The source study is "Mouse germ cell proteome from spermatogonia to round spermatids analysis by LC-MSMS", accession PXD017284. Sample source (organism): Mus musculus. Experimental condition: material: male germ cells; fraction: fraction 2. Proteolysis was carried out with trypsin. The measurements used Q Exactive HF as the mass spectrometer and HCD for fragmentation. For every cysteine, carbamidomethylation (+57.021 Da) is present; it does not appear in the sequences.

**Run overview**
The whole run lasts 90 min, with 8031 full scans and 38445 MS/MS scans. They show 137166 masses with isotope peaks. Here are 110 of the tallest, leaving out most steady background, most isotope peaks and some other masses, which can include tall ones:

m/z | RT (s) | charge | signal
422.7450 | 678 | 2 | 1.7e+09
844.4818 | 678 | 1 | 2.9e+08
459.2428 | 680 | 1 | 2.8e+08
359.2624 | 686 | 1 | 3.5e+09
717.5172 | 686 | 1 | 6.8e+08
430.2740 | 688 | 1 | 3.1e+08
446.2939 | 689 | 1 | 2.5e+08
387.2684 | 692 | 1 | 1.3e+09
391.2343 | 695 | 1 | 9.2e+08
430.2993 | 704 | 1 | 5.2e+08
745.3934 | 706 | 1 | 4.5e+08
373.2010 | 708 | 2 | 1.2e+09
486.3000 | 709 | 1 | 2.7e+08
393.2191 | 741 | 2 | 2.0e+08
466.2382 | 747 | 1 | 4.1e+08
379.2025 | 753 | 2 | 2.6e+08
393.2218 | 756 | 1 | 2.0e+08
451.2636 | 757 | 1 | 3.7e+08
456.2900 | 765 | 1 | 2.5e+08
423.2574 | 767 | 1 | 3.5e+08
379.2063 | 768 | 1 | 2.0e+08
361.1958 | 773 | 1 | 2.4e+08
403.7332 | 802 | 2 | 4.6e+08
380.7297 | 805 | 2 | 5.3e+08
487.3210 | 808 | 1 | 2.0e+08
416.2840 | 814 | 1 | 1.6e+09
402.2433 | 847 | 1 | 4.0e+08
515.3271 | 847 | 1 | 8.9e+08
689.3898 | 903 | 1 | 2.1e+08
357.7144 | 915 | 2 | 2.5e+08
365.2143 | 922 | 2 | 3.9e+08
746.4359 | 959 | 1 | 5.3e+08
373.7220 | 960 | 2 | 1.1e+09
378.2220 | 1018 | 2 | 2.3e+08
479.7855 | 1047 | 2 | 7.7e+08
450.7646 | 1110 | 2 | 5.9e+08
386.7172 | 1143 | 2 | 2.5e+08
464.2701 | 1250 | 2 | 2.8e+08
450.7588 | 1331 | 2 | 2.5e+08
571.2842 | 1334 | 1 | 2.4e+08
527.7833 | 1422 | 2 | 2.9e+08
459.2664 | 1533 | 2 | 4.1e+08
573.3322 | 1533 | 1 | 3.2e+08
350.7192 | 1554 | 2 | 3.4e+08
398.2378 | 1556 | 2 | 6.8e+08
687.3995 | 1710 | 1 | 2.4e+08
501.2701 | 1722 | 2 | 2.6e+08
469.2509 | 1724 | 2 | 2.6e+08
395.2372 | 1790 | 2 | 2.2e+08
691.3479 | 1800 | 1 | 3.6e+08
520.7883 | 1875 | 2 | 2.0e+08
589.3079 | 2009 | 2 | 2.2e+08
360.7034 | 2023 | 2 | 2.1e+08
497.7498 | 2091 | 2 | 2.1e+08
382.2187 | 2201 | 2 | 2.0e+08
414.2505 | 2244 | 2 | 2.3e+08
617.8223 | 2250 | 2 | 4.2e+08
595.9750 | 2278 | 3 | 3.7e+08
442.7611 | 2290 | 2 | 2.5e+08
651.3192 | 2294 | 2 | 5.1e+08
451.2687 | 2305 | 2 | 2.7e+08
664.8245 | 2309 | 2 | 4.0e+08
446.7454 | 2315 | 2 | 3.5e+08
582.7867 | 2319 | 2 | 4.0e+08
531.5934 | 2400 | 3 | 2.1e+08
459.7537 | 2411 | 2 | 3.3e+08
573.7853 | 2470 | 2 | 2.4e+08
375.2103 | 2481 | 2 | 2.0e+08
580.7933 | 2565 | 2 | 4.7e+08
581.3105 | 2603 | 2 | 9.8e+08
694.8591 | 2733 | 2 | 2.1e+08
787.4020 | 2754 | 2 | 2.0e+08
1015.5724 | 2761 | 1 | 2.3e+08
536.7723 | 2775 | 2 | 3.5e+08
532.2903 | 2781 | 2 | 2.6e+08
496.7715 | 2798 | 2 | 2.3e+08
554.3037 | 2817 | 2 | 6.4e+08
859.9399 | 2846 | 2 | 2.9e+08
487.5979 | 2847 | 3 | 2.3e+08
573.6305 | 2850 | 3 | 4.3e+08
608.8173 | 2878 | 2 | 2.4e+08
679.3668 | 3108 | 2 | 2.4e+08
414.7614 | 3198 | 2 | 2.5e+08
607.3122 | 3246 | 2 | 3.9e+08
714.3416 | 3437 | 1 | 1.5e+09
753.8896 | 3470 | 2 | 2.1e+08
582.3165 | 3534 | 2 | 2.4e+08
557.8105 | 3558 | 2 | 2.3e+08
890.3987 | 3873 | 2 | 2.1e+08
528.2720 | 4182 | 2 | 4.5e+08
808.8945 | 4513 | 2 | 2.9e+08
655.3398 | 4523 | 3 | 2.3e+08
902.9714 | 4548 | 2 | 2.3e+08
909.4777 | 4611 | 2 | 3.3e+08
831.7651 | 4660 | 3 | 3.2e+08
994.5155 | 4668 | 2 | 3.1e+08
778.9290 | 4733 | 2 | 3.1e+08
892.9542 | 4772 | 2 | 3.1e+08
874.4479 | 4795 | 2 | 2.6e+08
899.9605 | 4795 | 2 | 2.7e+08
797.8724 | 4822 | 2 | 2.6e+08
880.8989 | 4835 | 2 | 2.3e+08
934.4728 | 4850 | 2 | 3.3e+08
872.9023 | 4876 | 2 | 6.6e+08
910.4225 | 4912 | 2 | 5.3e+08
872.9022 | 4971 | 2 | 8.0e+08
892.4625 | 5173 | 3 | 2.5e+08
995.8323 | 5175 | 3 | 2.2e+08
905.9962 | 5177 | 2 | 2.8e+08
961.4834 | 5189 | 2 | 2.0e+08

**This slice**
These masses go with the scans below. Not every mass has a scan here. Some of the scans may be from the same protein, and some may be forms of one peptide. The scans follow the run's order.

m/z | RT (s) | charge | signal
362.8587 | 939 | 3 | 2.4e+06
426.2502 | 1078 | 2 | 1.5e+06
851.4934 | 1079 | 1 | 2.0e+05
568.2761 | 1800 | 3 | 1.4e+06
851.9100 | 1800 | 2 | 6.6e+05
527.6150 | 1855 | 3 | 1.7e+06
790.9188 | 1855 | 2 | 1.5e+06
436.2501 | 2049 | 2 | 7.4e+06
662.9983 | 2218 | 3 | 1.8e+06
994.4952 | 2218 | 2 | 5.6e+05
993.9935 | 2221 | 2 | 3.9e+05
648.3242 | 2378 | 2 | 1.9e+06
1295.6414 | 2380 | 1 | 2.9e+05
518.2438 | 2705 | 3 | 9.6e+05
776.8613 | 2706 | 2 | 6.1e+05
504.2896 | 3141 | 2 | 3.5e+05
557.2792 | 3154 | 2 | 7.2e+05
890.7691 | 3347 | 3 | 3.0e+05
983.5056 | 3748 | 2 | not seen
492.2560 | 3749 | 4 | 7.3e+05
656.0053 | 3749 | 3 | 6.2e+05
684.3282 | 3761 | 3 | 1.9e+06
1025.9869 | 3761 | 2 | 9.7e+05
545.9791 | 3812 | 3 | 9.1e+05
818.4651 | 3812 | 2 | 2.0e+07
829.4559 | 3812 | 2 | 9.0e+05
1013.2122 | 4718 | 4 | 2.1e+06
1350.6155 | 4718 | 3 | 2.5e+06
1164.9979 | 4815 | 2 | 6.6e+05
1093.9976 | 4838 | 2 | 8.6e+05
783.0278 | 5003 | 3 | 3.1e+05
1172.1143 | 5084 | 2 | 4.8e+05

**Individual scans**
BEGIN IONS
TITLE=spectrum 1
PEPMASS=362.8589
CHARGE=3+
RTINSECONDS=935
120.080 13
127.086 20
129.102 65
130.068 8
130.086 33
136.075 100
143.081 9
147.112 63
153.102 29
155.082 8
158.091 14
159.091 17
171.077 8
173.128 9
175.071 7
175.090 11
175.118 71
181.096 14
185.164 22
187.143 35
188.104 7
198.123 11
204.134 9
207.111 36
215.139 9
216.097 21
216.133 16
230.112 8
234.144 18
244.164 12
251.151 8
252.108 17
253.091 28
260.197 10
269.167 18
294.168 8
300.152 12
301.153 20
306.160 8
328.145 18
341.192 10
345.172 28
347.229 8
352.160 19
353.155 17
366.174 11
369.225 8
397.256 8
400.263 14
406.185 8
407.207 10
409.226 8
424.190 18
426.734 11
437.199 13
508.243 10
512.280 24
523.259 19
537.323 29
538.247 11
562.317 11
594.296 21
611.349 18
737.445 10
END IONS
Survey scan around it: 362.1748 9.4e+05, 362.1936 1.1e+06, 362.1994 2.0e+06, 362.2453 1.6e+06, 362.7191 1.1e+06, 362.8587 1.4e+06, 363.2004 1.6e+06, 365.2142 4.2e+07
Leading candidate: AYDSLHRPK, 99%
Source protein: Protein enabled homolog (Enah, E9QKR1)
Peak assignments: 129.102 -> y1-H2O, 130.086 -> y1-NH3, 136.075 -> imm Y, 147.112 -> y1, 207.111 -> a2, 244.164 -> y2, 269.167 -> y4 2+, 369.225 -> y6 2+, 400.263 -> y3, 426.734 -> y7 2+, 537.323 -> y4, 737.445 -> y6

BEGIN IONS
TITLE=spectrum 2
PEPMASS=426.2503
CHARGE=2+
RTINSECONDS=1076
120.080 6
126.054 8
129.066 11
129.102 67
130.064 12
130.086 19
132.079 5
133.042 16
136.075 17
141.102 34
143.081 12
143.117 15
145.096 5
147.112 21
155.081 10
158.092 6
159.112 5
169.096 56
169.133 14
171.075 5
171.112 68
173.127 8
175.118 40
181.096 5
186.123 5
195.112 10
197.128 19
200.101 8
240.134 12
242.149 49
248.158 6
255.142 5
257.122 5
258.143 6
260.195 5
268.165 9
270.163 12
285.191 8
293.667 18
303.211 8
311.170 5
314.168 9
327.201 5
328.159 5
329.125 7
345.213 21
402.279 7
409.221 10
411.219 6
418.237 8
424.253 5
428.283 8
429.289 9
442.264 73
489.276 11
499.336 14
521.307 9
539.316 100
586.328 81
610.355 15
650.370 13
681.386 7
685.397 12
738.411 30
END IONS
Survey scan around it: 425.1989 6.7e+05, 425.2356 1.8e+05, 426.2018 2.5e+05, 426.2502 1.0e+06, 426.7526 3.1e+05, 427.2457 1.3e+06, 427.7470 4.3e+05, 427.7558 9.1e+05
Leading candidate: LGAAPPPTK, 99%
Source protein: Vacuolar protein sorting-associated protein 18 homolog (Vps18, Q8R307)
Peak assignments: 129.066 -> internal-GA, 129.102 -> y1-H2O, 130.086 -> y1-NH3, 141.102 -> internal-AP-CO, 143.081 -> internal-AA, 143.117 -> a2, 147.112 -> y1, 169.096 -> internal-AP, 171.112 -> b2, 195.112 -> internal-PP, 200.101 -> internal-GAA, 240.134 -> internal-AAP, 242.149 -> b3, 248.158 -> y2, 270.163 -> y5 2+, 327.201 -> y3-H2O, 345.213 -> y3, 424.253 -> y4-H2O, 442.264 -> y4, 489.276 -> b6-H2O, 521.307 -> y5-H2O, 539.316 -> y5, 586.328 -> b7-H2O, 610.355 -> y6, 681.386 -> y7, 738.411 -> y8

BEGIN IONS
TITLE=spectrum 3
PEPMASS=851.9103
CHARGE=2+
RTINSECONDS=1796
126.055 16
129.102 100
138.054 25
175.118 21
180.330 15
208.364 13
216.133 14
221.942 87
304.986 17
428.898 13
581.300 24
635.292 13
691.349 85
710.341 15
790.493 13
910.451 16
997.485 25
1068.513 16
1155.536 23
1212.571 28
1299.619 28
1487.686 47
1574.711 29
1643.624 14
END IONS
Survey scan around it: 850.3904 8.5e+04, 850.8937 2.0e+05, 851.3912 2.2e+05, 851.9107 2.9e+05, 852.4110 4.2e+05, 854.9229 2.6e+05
Leading candidate: KSSTSGSASSLESGVYR, 99%
Source protein: G2 and S phase-expressed protein 1 (Gtse1, Q8R080)
Peak assignments: 175.118 -> y1, 216.133 -> b2, 581.300 -> y5, 635.292 -> b7, 710.341 -> y6, 910.451 -> y8, 997.485 -> y9, 1068.513 -> y10, 1155.536 -> y11, 1212.571 -> y12, 1299.619 -> y13, 1487.686 -> y15, 1574.711 -> y16

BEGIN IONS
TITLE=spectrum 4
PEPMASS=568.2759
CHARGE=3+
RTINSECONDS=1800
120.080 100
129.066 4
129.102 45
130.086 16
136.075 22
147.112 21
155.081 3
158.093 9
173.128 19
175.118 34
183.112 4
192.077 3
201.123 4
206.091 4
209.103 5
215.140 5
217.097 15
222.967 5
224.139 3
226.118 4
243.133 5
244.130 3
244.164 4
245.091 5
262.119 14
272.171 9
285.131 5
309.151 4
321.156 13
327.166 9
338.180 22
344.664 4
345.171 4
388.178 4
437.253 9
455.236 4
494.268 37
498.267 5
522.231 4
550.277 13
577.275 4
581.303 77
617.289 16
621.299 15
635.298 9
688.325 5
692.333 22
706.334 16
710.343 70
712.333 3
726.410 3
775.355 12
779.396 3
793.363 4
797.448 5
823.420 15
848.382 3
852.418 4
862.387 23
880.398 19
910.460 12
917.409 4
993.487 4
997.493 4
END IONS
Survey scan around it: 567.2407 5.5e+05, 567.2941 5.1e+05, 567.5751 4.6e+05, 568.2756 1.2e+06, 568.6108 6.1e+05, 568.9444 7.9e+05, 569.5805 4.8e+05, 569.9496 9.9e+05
Same neutral mass as scan 3, in a different charge state and at about the same time. Recurring here: scan 3's b7, y1, y5, y6, y8 and y9.
Leading candidate: KSSTSGSASSLESGVYR, 99%
Source protein: G2 and S phase-expressed protein 1 (Gtse1, Q8R080)
Peak assignments: 136.075 -> imm Y, 158.093 -> y1-NH3, 173.128 -> internal-SL-CO, 175.118 -> y1, 183.112 -> internal-SL-H2O, 201.123 -> internal-SL, 215.140 -> internal-LE-CO, 226.118 -> internal-SGV-H2O, 243.133 -> internal-LE, 244.130 -> internal-SGV, 309.151 -> b7-H2O 2+, 321.156 -> y2-NH3, 338.180 -> y2, 344.664 -> b8-H2O 2+, 388.178 -> b9-H2O 2+, 437.253 -> y3, 494.268 -> y4, 581.303 -> y5, 617.289 -> b7-H2O, 635.298 -> b7, 688.325 -> b8-H2O, 692.333 -> y6-H2O, 706.334 -> b8, 710.343 -> y6, 775.355 -> b9-H2O, 793.363 -> b9, 823.420 -> y7, 862.387 -> b10-H2O, 880.398 -> b10, 910.460 -> y8, 993.487 -> b11, 997.493 -> y9

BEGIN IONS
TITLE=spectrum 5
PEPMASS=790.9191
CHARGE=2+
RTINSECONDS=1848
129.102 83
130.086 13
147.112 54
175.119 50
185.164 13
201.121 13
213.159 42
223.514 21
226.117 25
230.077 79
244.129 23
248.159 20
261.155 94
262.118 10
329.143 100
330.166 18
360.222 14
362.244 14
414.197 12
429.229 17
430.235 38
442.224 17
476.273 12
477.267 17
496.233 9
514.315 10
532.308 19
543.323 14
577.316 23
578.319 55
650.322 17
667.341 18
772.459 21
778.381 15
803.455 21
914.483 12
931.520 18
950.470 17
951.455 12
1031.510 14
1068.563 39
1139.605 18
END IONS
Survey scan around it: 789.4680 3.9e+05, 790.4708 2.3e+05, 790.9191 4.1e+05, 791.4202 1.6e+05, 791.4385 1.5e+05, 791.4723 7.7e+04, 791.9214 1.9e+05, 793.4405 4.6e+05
Leading candidate: NDVLAHQATVATVNK, 99%
Source protein: Microtubule-actin cross-linking factor 1, isoforms 1/2/3/4 (Macf1, Q9QXZ0)
Peak assignments: 129.102 -> y1-H2O, 130.086 -> y1-NH3, 147.112 -> y1, 185.164 -> internal-VL-CO, 201.121 -> internal-TV, 213.159 -> internal-VL, 230.077 -> b2, 244.129 -> y2-NH3, 261.155 -> y2, 329.143 -> b3, 360.222 -> y3, 442.224 -> b4, 496.233 -> b5-NH3, 532.308 -> y5, 650.322 -> b6, 778.381 -> b7, 803.455 -> y8, 914.483 -> y9-NH3, 931.520 -> y9, 950.470 -> b9, 1031.510 -> b10-H2O, 1068.563 -> y10, 1139.605 -> y11

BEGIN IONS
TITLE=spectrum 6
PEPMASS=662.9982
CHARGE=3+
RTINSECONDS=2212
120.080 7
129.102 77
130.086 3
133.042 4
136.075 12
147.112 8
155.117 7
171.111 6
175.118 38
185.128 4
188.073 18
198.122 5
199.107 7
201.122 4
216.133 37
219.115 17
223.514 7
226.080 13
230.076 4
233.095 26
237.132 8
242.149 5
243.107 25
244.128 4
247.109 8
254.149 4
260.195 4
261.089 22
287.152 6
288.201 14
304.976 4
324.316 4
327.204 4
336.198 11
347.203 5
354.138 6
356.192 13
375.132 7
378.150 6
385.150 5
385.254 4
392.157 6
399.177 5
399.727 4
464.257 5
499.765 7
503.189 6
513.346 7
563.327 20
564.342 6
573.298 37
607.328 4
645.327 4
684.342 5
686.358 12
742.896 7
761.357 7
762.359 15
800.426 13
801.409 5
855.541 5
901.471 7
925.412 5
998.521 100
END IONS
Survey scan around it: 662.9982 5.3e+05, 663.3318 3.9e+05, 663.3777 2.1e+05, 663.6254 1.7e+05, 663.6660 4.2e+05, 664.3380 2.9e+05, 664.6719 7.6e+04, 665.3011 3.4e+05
Leading candidate: MENQLSASKPTGGLPETAR, 99%
Source protein: Microtubule-actin cross-linking factor 1, isoforms 1/2/3/4 (Macf1, Q9QXZ0)
Peak assignments: 175.118 -> y1, 233.095 -> a2, 261.089 -> b2, 287.152 -> y5 2+, 327.204 -> internal-KPT, 347.203 -> y3, 356.192 -> internal-NQL, 375.132 -> b3, 499.765 -> y10 2+, 503.189 -> b4, 573.298 -> y5, 607.328 -> y12 2+, 686.358 -> y14 2+, 800.426 -> y8, 901.471 -> y9, 998.521 -> y10

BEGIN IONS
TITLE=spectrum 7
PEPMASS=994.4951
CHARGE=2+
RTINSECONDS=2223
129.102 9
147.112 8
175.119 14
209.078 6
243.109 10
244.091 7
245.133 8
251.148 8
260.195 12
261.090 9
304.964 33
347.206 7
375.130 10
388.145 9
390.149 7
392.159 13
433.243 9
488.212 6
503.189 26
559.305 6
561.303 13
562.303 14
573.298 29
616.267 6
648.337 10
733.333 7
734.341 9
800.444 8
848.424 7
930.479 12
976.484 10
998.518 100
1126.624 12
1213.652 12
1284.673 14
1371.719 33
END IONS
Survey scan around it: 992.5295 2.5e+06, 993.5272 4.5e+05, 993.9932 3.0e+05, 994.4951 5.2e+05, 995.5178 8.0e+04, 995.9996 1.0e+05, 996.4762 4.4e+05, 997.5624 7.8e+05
Leading candidate: MENQLSASKPTGGLPETAR picked at isotope +1, 99%
Source protein: Microtubule-actin cross-linking factor 1, isoforms 1/2/3/4 (Macf1, Q9QXZ0)
Peak assignments: 175.119 -> y1, 243.109 -> internal-NQ, 244.091 -> internal-EN, 261.090 -> b2, 347.206 -> y3, 375.130 -> b3, 503.189 -> b4, 573.298 -> y5, 616.267 -> b5, 998.518 -> y10, 1126.624 -> y11, 1213.652 -> y12, 1284.673 -> y13, 1371.719 -> y14

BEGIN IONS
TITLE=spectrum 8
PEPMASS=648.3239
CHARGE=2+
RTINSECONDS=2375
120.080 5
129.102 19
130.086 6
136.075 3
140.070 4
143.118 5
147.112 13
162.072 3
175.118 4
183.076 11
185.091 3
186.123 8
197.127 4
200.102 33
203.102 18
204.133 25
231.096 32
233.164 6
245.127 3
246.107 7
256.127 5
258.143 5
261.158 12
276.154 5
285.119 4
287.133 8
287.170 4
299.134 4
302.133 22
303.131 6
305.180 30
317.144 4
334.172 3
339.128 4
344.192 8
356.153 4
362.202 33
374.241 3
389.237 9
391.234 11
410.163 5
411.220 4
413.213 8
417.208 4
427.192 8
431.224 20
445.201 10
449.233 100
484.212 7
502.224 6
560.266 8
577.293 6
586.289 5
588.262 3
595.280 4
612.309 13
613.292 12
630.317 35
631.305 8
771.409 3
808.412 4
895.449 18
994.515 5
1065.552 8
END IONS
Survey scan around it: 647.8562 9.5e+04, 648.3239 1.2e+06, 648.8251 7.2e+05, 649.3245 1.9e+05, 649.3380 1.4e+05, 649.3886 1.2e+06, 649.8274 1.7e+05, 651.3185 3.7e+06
Leading candidate: TEAVSTTTNPFK, 99%
Source protein: G2 and S phase-expressed protein 1 (Gtse1, Q8R080)
Peak assignments: 120.080 -> imm F, 129.102 -> y1-H2O, 130.086 -> y1-NH3, 147.112 -> y1, 203.102 -> a2, 231.096 -> b2, 258.143 -> internal-AVS, 299.134 -> internal-TTN-H2O, 302.133 -> b3, 317.144 -> internal-TTN, 391.234 -> y3, 808.412 -> y7, 895.449 -> y8, 994.515 -> y9, 1065.552 -> y10

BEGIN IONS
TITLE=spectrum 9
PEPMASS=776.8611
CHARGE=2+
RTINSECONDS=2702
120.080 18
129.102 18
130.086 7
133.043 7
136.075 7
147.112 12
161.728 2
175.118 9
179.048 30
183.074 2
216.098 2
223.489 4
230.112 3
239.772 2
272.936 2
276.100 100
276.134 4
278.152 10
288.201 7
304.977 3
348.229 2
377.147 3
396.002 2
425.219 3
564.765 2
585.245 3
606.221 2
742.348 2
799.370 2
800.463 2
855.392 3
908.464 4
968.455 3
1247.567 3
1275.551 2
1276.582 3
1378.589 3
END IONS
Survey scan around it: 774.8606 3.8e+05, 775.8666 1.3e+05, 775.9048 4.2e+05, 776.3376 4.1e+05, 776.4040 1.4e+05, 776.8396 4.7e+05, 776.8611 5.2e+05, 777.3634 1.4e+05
Leading candidate: TQQDRPEICFMK, 95%
Source protein: Calcium-transporting ATPase type 2C member 1 (Atp2c1, Q80XR2)
Peak assignments: 120.080 -> imm F, 129.102 -> y1-H2O, 130.086 -> y1-NH3, 133.043 -> imm C(cam), 147.112 -> y1, 230.112 -> b2, 278.152 -> y2, 425.219 -> y3, 585.245 -> y4, 855.392 -> b7

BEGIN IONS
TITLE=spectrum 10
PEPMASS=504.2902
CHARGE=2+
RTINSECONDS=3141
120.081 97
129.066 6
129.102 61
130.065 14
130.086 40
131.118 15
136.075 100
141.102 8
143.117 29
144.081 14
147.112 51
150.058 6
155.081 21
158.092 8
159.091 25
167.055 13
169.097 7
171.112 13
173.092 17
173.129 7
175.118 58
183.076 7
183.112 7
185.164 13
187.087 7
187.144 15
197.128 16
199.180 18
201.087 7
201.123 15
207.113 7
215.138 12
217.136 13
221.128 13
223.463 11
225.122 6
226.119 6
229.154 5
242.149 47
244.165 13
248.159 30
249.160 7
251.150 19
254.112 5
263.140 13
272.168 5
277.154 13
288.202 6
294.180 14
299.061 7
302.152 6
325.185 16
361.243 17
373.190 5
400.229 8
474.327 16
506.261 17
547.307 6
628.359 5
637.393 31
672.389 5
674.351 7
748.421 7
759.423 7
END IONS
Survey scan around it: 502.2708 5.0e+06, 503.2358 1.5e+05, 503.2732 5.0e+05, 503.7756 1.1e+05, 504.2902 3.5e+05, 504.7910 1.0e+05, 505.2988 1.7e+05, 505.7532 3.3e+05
Leading candidate: EAAVYLLTK, 99%
Source protein: Microtubule-actin cross-linking factor 1, isoforms 1/2/3/4 (Macf1, Q9QXZ0)
Peak assignments: 129.102 -> y1-H2O, 130.086 -> y1-NH3, 136.075 -> imm Y, 147.112 -> y1, 173.092 -> a2, 183.076 -> b2-H2O, 201.087 -> b2, 229.154 -> y4-NH3 2+, 242.149 -> internal-AAV, 248.159 -> y2, 254.112 -> b3-H2O, 361.243 -> y3, 474.327 -> y4, 637.393 -> y5

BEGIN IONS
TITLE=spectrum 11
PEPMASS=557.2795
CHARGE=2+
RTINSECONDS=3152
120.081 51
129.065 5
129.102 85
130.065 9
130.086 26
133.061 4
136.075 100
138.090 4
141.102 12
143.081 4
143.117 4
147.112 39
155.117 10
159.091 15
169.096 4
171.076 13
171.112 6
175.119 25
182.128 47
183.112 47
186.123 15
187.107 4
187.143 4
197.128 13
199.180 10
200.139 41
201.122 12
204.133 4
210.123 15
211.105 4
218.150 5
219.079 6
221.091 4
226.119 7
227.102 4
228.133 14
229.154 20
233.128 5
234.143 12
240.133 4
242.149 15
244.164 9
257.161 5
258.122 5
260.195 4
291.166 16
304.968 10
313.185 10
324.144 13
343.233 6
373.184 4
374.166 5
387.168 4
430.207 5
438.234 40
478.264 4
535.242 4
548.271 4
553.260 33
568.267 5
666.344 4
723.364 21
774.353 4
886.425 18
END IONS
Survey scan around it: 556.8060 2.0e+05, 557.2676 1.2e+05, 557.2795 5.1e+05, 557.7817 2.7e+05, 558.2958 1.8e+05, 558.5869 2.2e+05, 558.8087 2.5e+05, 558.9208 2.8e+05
Leading candidate: QVYGLN[Deamidated]FGSK, 99%
Source protein: Protein enabled homolog (Enah, E9QKR1)
Peak assignments: 120.081 -> imm F, 129.102 -> y1-H2O, 130.086 -> y1-NH3, 136.075 -> imm Y, 143.117 -> internal-GL-CO, 147.112 -> y1, 171.112 -> internal-GL, 200.139 -> a2, 210.123 -> b2-H2O, 211.105 -> b2-NH3, 221.091 -> internal-YG, 228.133 -> b2, 234.143 -> y2, 291.166 -> y3, 373.184 -> b3-H2O, 374.166 -> b3-NH3, 430.207 -> b4-H2O, 438.234 -> y4, 535.242 -> y5-H2O, 548.271 -> precursor-H2O 2+, 553.260 -> y5, 666.344 -> y6, 723.364 -> y7, 886.425 -> y8

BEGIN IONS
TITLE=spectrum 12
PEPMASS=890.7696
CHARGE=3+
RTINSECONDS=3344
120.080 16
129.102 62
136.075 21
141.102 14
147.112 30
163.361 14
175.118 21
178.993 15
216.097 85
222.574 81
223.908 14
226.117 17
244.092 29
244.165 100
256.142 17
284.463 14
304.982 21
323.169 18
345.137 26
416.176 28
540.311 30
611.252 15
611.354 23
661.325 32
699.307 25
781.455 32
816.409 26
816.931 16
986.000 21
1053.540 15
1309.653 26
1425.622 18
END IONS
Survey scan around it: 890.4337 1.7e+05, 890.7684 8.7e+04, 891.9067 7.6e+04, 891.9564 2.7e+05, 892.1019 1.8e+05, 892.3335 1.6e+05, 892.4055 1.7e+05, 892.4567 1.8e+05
Leading candidate: SQEAPWPGPSPPQPSESQAVAGPAAPK picked at isotope +2, 90%
Source protein: MSL complex subunit 3B (Msl3b, G3X992)
Peak assignments: 129.102 -> y1-H2O, 147.112 -> y1, 216.097 -> b2, 226.117 -> internal-PQ, 244.165 -> y2, 323.169 -> internal-PPQ, 345.137 -> b3, 416.176 -> b4, 540.311 -> y6, 611.354 -> y7, 699.307 -> b6, 781.455 -> y9, 816.409 -> y17 2+, 1309.653 -> y14

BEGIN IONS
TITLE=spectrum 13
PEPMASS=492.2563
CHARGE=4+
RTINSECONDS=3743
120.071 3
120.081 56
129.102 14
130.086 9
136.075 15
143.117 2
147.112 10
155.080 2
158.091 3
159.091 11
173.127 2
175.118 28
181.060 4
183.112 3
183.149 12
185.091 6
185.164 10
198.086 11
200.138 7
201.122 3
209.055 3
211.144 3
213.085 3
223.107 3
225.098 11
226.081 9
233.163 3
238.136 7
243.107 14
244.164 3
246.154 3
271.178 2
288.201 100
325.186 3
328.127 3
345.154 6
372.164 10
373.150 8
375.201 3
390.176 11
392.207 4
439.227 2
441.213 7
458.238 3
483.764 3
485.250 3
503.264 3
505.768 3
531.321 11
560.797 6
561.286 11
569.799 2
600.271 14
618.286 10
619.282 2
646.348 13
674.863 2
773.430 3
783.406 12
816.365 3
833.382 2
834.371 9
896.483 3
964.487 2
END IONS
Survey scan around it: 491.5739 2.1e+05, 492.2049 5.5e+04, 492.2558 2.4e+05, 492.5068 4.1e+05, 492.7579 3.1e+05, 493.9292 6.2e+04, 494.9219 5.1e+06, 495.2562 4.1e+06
Leading candidate: QNFIDPLQNLHDKDLR, 99%
Source protein: Endophilin-A1 (Sh3gl2, Q62420)
Peak assignments: 120.081 -> imm F, 158.091 -> y1-NH3, 175.118 -> y1, 183.149 -> internal-PL-CO, 185.091 -> internal-DP-CO, 211.144 -> internal-PL, 213.085 -> internal-DP, 225.098 -> b2-H2O, 226.081 -> b2-NH3, 243.107 -> b2, 271.178 -> y2-NH3, 288.201 -> y2, 372.164 -> b3-H2O, 373.150 -> b3-NH3, 375.201 -> internal-NFI, 390.176 -> b3, 392.207 -> y6 2+, 485.250 -> b4-H2O, 503.264 -> b4, 505.768 -> y8 2+, 531.321 -> y4, 560.797 -> y9-H2O 2+, 561.286 -> y9-NH3 2+, 569.799 -> y9 2+, 600.271 -> b5-H2O, 618.286 -> b5, 646.348 -> y5, 674.863 -> y11 2+, 783.406 -> y6, 896.483 -> y7

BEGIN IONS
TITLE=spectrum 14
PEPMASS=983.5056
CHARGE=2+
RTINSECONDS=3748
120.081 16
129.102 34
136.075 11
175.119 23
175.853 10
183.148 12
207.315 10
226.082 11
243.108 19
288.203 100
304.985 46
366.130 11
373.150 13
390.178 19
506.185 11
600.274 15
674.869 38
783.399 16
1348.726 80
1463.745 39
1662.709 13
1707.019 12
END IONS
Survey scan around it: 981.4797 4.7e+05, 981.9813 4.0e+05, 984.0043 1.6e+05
The same neutral mass as scan 13, in a different charge state and at about the same time. Recurring here: scan 13's b2, b3, y1, y2, y6 and y11 2+.
Leading candidate: QNFIDPLQNLHDKDLR, 90%
Source protein: Endophilin-A1 (Sh3gl2, Q62420)
Peak assignments: 120.081 -> imm F, 175.119 -> y1, 226.082 -> b2-NH3, 243.108 -> b2, 288.203 -> y2, 373.150 -> b3-NH3, 390.178 -> b3, 600.274 -> b5-H2O, 674.869 -> y11 2+, 783.399 -> y6, 1348.726 -> y11, 1463.745 -> y12

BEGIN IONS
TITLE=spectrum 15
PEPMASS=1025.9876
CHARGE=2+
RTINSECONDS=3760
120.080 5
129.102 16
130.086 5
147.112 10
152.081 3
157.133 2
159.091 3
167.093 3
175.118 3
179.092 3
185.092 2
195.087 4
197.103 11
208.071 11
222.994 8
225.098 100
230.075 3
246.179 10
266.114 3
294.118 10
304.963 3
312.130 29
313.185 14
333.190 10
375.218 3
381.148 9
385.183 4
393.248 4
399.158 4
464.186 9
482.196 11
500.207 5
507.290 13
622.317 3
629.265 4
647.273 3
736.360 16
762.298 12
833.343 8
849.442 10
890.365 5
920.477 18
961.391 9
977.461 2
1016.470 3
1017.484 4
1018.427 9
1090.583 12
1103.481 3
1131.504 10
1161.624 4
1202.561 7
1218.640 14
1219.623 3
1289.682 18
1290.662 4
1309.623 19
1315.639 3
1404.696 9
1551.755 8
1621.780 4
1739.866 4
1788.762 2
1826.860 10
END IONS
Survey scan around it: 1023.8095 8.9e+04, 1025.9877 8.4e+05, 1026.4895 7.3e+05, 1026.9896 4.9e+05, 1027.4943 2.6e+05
Leading candidate: SHSSTFDAGAGIALNDNFVK, 99%
Source protein: Glyceraldehyde-3-phosphate dehydrogenase (Gapdh, P16858)
Peak assignments: 120.080 -> imm F, 129.102 -> y1-H2O, 130.086 -> y1-NH3, 147.112 -> y1, 197.103 -> a2, 225.098 -> b2, 230.075 -> internal-ND, 246.179 -> y2, 294.118 -> b3-H2O, 312.130 -> b3, 313.185 -> internal-AGIA, 381.148 -> b4-H2O, 393.248 -> y3, 399.158 -> b4, 482.196 -> b5-H2O, 500.207 -> b5, 507.290 -> y4, 622.317 -> y5, 629.265 -> b6-H2O, 647.273 -> b6, 736.360 -> y6, 762.298 -> b7, 833.343 -> b8, 849.442 -> y7, 890.365 -> b9, 920.477 -> y8, 961.391 -> b10, 1017.484 -> precursor-NH3 2+, 1018.427 -> b11, 1090.583 -> y10, 1131.504 -> b12, 1161.624 -> y11, 1202.561 -> b13, 1218.640 -> y12, 1289.682 -> y13, 1315.639 -> b14, 1404.696 -> y14, 1551.755 -> y15, 1739.866 -> y17, 1788.762 -> b18-NH3, 1826.860 -> y18

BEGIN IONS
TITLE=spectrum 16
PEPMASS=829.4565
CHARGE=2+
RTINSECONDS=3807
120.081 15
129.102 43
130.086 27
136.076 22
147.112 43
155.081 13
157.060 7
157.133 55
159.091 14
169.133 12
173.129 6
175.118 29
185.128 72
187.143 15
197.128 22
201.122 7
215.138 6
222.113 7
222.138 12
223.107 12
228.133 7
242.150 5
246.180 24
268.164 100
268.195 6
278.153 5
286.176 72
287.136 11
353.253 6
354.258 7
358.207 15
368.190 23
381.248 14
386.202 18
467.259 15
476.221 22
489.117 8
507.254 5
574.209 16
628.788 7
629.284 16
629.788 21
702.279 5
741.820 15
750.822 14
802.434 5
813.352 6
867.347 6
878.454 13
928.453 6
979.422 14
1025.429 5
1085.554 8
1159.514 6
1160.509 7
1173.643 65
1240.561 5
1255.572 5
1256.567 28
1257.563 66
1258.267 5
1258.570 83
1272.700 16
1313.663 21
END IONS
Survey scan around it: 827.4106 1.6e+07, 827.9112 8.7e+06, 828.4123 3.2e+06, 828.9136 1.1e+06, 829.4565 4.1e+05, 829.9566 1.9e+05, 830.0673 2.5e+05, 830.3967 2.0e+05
Leading candidate: GTAGVVPVVPGEVEVVK and a sodium ion in place of a proton (+21.982 Da), position not fixed by the fragments, 90%
Source protein: Mitogen-activated protein kinase 3 (Mapk3, Q63844)
Peak assignments: 129.102 -> y1-H2O, 130.086 -> y1-NH3, 147.112 -> y1, 228.133 -> internal-AGV, 246.180 -> y2, 287.136 -> b4, 358.207 -> a5, 368.190 -> b5-H2O, 386.202 -> b5, 467.259 -> b6-H2O, 878.454 -> y8, 1085.554 -> b12, 1173.643 -> y11, 1272.700 -> y12, 1313.663 -> b14

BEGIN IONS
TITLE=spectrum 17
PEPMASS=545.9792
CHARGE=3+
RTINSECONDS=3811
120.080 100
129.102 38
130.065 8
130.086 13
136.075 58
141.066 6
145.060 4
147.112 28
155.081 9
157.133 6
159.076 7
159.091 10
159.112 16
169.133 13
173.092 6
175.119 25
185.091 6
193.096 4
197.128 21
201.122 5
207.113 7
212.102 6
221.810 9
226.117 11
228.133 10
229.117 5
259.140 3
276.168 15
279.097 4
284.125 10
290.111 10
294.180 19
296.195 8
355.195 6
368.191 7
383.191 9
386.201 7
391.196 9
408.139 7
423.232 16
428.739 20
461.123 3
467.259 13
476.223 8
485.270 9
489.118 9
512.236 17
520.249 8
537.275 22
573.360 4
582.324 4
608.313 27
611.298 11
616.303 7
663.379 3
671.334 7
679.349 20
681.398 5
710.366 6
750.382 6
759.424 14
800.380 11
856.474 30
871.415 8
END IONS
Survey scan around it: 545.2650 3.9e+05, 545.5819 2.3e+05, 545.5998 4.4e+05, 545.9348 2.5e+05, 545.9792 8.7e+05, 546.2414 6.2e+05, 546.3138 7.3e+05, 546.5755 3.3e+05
Relative to scan 16, this peptide measures about 21.98 Da lighter. Recurring here: that scan's b5 and y1. Shifted by that mass: scan 16's y8 to 856.474.
Leading candidate: GTAGVVPVVPGEVEVVK, 99%
Source protein: Mitogen-activated protein kinase 3 (Mapk3, Q63844)
Peak assignments: 129.102 -> y1-H2O, 130.086 -> y1-NH3, 141.066 -> b2-H2O, 147.112 -> y1, 159.076 -> b2, 212.102 -> b3-H2O, 228.133 -> internal-AGV, 284.125 -> internal-PGE, 296.195 -> internal-VVP, 368.191 -> b5-H2O, 383.191 -> internal-VPGE, 386.201 -> b5, 428.739 -> y8 2+, 467.259 -> b6-H2O, 485.270 -> b6, 512.236 -> internal-PGEVE, 573.360 -> y5, 582.324 -> b7, 611.298 -> internal-PGEVEV, 663.379 -> b8-H2O, 681.398 -> b8, 759.424 -> y7, 856.474 -> y8

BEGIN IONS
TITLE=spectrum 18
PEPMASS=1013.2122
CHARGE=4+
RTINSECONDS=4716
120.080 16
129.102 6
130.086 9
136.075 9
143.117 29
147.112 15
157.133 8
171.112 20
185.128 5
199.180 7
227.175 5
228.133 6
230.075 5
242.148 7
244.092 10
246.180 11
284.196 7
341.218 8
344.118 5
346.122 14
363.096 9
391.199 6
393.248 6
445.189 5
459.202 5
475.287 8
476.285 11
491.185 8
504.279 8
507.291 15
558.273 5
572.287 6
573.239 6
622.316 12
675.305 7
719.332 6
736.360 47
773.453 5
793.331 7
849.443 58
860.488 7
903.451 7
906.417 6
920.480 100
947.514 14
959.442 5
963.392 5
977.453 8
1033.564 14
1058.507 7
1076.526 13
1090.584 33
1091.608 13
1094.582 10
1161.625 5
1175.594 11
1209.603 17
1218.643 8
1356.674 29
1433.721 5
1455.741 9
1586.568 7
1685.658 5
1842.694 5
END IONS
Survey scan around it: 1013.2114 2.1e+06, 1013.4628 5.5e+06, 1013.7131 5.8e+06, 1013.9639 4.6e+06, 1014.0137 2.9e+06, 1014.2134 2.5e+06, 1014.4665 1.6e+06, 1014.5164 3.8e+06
Against scan 15, the neutral mass is about 1998.86 Da heavier. The peaks in common include scan 15's y4, y5, y6, y7, y8, y10, y11 and y12.
Leading candidate: GILGYTEDQVVSCDFNSNSHSSTFDAGAGIALNDNFVK, 99%
Source protein: Glyceraldehyde-3-phosphate dehydrogenase (Gapdh, P16858)
Peak assignments: 120.080 -> imm F, 129.102 -> y1-H2O, 130.086 -> y1-NH3, 136.075 -> imm Y, 143.117 -> a2, 147.112 -> y1, 157.133 -> internal-IA-CO, 171.112 -> b2, 185.128 -> internal-IA, 199.180 -> internal-IL-CO, 227.175 -> internal-IL, 228.133 -> internal-QV, 230.075 -> internal-ND, 242.148 -> internal-AGI, 244.092 -> internal-DQ, 246.180 -> y2, 284.196 -> b3, 341.218 -> b4, 344.118 -> internal-NDN, 346.122 -> internal-TED, 363.096 -> internal-SCD, 393.248 -> y3, 476.285 -> a5, 491.185 -> internal-NDNF, 504.279 -> b5, 507.291 -> y4, 622.316 -> y5, 719.332 -> y6-NH3, 736.360 -> y6, 849.443 -> y7, 903.451 -> y8-NH3, 920.480 -> y8, 959.442 -> b9-H2O, 977.453 -> b9, 1033.564 -> y9, 1058.507 -> b10-H2O, 1076.526 -> b10, 1090.584 -> y10, 1161.625 -> y11, 1175.594 -> b11, 1218.643 -> y12

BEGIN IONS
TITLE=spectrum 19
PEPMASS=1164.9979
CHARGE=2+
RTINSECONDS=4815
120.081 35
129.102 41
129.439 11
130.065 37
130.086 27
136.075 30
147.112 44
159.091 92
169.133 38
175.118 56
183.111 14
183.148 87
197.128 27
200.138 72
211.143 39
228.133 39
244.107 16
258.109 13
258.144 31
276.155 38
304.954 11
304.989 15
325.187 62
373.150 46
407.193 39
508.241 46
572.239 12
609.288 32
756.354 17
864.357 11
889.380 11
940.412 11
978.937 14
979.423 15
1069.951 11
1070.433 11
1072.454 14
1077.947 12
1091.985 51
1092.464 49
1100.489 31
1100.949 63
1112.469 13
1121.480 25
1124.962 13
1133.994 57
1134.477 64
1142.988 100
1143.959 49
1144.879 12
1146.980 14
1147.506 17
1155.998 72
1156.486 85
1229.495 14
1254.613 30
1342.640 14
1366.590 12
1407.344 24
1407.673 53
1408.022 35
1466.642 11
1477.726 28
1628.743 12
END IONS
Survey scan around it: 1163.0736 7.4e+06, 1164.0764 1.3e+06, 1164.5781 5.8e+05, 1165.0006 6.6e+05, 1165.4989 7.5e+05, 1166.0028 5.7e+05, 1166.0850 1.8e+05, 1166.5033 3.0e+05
Leading candidate: WGEAGAEYVVESTGVFTTMEK with a calcium ion in place of two protons (+37.947 Da); the site is not settled, 90%
Source protein: Glyceraldehyde-3-phosphate dehydrogenase (Gapdh, P16858)
Peak assignments: 120.081 -> imm F, 129.102 -> y1-H2O, 130.086 -> y1-NH3, 136.075 -> imm Y, 147.112 -> y1, 159.091 -> imm W, 244.107 -> b2, 258.109 -> internal-GEA, 258.144 -> y2-H2O, 276.155 -> y2, 373.150 -> b3, 407.193 -> y3, 508.241 -> y4, 572.239 -> b6, 609.288 -> y5, 756.354 -> y6, 864.357 -> b8, 978.937 -> y18 2+, 1155.998 -> precursor-H2O 2+, 1156.486 -> precursor-NH3 2+, 1229.495 -> b11, 1366.590 -> y12, 1628.743 -> y14

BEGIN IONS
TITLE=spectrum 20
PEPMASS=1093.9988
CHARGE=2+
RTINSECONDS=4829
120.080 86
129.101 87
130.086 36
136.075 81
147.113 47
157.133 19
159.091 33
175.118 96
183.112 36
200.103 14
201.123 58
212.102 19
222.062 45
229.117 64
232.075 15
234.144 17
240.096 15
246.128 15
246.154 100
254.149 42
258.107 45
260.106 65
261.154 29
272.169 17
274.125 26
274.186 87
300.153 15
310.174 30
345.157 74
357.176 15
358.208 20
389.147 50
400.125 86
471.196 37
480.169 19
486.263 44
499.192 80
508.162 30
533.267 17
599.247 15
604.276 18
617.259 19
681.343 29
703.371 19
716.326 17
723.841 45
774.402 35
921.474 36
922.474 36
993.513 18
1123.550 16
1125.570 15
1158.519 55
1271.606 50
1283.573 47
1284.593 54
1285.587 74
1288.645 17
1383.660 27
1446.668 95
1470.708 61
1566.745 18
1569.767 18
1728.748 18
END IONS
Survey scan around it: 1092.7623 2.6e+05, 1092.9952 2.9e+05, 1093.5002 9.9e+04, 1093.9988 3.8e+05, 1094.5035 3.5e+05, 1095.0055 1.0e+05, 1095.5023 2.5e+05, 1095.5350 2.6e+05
Leading candidate: DGDGYIDYYEFVAALHPNK, 90%
Source protein: Microtubule-actin cross-linking factor 1, isoforms 1/2/3/4 (Macf1, Q9QXZ0) (or a close relative)
Peak assignments: 120.080 -> imm F, 129.101 -> y1-H2O, 130.086 -> y1-NH3, 136.075 -> imm Y, 147.113 -> y1, 261.154 -> y2, 358.208 -> y3, 480.169 -> a5, 508.162 -> b5, 1271.606 -> y11-NH3, 1288.645 -> y11, 1566.745 -> y13

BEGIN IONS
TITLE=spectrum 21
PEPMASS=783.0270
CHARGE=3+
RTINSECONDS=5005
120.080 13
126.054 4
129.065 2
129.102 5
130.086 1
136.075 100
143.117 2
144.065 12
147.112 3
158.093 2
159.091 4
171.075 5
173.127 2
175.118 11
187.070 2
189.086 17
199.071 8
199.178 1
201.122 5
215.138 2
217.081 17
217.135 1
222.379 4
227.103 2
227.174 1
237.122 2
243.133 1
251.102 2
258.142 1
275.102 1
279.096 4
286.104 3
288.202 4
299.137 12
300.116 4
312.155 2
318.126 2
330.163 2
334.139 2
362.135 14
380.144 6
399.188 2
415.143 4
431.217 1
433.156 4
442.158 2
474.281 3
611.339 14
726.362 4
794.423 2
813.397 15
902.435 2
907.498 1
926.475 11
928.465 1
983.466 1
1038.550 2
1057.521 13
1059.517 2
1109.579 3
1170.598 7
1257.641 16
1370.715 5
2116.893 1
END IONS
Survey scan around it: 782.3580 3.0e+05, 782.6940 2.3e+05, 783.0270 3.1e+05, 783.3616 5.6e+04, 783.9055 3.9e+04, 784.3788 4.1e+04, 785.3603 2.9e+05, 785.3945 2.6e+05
Leading candidate: DTYYDTSELSLMLSDHWLR picked at isotope +2, 99%
Source protein: Thiamine-triphosphatase (Thtpa, Q8JZL3)
Peak assignments: 136.075 -> imm Y, 158.093 -> y1-NH3, 159.091 -> imm W, 173.127 -> internal-LS-CO, 175.118 -> y1, 189.086 -> a2, 199.071 -> b2-H2O, 201.122 -> internal-LS, 215.138 -> internal-EL-CO, 217.081 -> b2, 243.133 -> internal-EL, 251.102 -> internal-YD-CO, 279.096 -> internal-YD, 288.202 -> y2, 300.116 -> internal-TSE-H2O, 312.155 -> internal-SEL-H2O, 318.126 -> internal-TSE, 330.163 -> internal-SEL, 362.135 -> b3-H2O, 380.144 -> b3, 433.156 -> internal-DTSE, 442.158 -> internal-YYD, 474.281 -> y3, 611.339 -> y4, 726.362 -> y5, 813.397 -> y6, 926.475 -> y7, 983.466 -> y16 2+, 1057.521 -> y8, 1170.598 -> y9, 1257.641 -> y10, 1370.715 -> y11

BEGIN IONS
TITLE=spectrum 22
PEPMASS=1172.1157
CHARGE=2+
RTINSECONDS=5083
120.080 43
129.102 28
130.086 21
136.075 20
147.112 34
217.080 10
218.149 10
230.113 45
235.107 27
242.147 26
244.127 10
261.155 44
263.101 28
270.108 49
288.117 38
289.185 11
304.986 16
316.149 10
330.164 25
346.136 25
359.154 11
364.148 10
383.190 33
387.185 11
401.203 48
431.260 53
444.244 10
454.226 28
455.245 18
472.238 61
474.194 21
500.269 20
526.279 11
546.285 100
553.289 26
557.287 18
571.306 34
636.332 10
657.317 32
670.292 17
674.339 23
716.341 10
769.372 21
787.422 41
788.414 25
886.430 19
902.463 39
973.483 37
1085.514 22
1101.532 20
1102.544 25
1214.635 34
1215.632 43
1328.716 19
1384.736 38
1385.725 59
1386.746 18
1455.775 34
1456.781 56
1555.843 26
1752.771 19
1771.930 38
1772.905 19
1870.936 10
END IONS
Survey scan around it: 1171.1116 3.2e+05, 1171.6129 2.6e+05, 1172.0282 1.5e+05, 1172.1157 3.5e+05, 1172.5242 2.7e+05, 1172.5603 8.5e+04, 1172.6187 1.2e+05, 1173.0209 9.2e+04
Leading candidate: ASELAVSEVAGLLQADLQN[Deamidated]GLNK picked at isotope +2, 90%
Source protein: Calcium-transporting ATPase type 2C member 1 (Atp2c1, Q80XR2)
Peak assignments: 129.102 -> y1-H2O, 130.086 -> y1-NH3, 147.112 -> y1, 217.080 -> internal-SE, 242.147 -> internal-LQ, 244.127 -> y2-NH3, 261.155 -> y2, 270.108 -> b3-H2O, 288.117 -> b3, 316.149 -> internal-VSE, 330.164 -> internal-SEL, 383.190 -> b4-H2O, 387.185 -> internal-AVSE, 401.203 -> b4, 431.260 -> y4, 444.244 -> a5, 454.226 -> b5-H2O, 472.238 -> b5, 546.285 -> y5, 553.289 -> b6-H2O, 571.306 -> b6, 657.317 -> y6-NH3, 674.339 -> y6, 769.372 -> b8-H2O, 787.422 -> y7, 902.463 -> y8, 973.483 -> y9, 1101.532 -> y10, 1102.544 -> y10 isotope, 1214.635 -> y11, 1215.632 -> y11 isotope, 1384.736 -> y13, 1455.775 -> y14, 1456.781 -> y14 isotope

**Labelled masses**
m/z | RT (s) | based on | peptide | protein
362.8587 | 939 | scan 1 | AYDSLHRPK | Enah
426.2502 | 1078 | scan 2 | LGAAPPPTK | Vps18
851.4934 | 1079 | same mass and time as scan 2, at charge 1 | LGAAPPPTK | Vps18
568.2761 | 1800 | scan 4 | KSSTSGSASSLESGVYR | Gtse1
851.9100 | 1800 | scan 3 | KSSTSGSASSLESGVYR | Gtse1
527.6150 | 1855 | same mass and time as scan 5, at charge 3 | NDVLAHQATVATVNK | Macf1
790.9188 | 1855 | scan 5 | NDVLAHQATVATVNK | Macf1
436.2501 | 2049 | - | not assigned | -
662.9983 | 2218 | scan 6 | MENQLSASKPTGGLPETAR | Macf1
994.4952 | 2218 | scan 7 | MENQLSASKPTGGLPETAR picked at isotope +1 | Macf1
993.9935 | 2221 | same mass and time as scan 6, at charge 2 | MENQLSASKPTGGLPETAR | Macf1
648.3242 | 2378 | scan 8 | TEAVSTTTNPFK | Gtse1
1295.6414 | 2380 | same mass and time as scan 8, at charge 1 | TEAVSTTTNPFK | Gtse1
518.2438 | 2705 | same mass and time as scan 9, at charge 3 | TQQDRPEICFMK | Atp2c1
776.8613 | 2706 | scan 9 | TQQDRPEICFMK | Atp2c1
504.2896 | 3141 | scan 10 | EAAVYLLTK | Macf1
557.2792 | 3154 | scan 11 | QVYGLN[Deamidated]FGSK | Enah
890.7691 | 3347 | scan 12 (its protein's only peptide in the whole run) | SQEAPWPGPSPPQPSESQAVAGPAAPK picked at isotope +2 | Msl3b (rests on one peptide)
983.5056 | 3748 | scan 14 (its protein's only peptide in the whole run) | QNFIDPLQNLHDKDLR | Sh3gl2 (rests on one peptide)
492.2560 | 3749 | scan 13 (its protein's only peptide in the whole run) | QNFIDPLQNLHDKDLR | Sh3gl2 (rests on one peptide)
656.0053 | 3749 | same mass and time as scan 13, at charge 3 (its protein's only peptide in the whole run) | QNFIDPLQNLHDKDLR | Sh3gl2 (rests on one peptide)
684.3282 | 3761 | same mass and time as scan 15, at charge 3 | SHSSTFDAGAGIALNDNFVK | Gapdh
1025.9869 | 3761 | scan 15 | SHSSTFDAGAGIALNDNFVK | Gapdh
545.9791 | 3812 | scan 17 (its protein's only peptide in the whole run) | GTAGVVPVVPGEVEVVK | Mapk3 (rests on one peptide)
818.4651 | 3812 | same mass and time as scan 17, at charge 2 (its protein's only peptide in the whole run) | GTAGVVPVVPGEVEVVK | Mapk3 (rests on one peptide)
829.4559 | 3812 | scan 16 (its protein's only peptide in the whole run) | GTAGVVPVVPGEVEVVK, carrying a sodium ion in place of a proton (+21.982 Da) at an undetermined site | Mapk3 (rests on one peptide)
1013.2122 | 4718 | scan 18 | GILGYTEDQVVSCDFNSNSHSSTFDAGAGIALNDNFVK | Gapdh
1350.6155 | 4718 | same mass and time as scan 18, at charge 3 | GILGYTEDQVVSCDFNSNSHSSTFDAGAGIALNDNFVK | Gapdh
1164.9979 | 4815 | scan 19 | WGEAGAEYVVESTGVFTTMEK plus a calcium ion in place of two protons (+37.947 Da), site not determined | Gapdh
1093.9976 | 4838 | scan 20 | DGDGYIDYYEFVAALHPNK | Macf1 (or a close relative)
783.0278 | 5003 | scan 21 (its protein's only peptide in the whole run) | DTYYDTSELSLMLSDHWLR picked at isotope +2 | Thtpa (rests on one peptide)
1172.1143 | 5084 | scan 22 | ASELAVSEVAGLLQADLQN[Deamidated]GLNK picked at isotope +2 | Atp2c1

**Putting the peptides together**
- Scans 1 and 11: 2 peptides of Protein enabled homolog (Enah, E9QKR1). These scans cover residues 85-94 and 499-507 of its 562 residues.
- Scans 3, 4 and 8: 2 peptides of G2 and S phase-expressed protein 1 (Gtse1, Q8R080). These scans cover residues 309-325 and 440-451 of its 741 residues.
- Scans 5, 6, 7, 10 and 20: 4 peptides of Microtubule-actin cross-linking factor 1, isoforms 1/2/3/4 (Macf1, Q9QXZ0). These scans cover residues 2482-2490, 6227-6241, 6307-6325 and 7052-7070 of its 7354 residues. 1 of the peptides could also come from a close relative.
- Scans 9 and 22: 2 peptides of Calcium-transporting ATPase type 2C member 1 (Atp2c1, Q80XR2). These scans cover residues 26-48 and 468-479 of its 918 residues.
- Scans 15, 18 and 19: 3 peptides of Glyceraldehyde-3-phosphate dehydrogenase (Gapdh, P16858). These scans cover residues 85-105 and 270-307 of its 333 residues.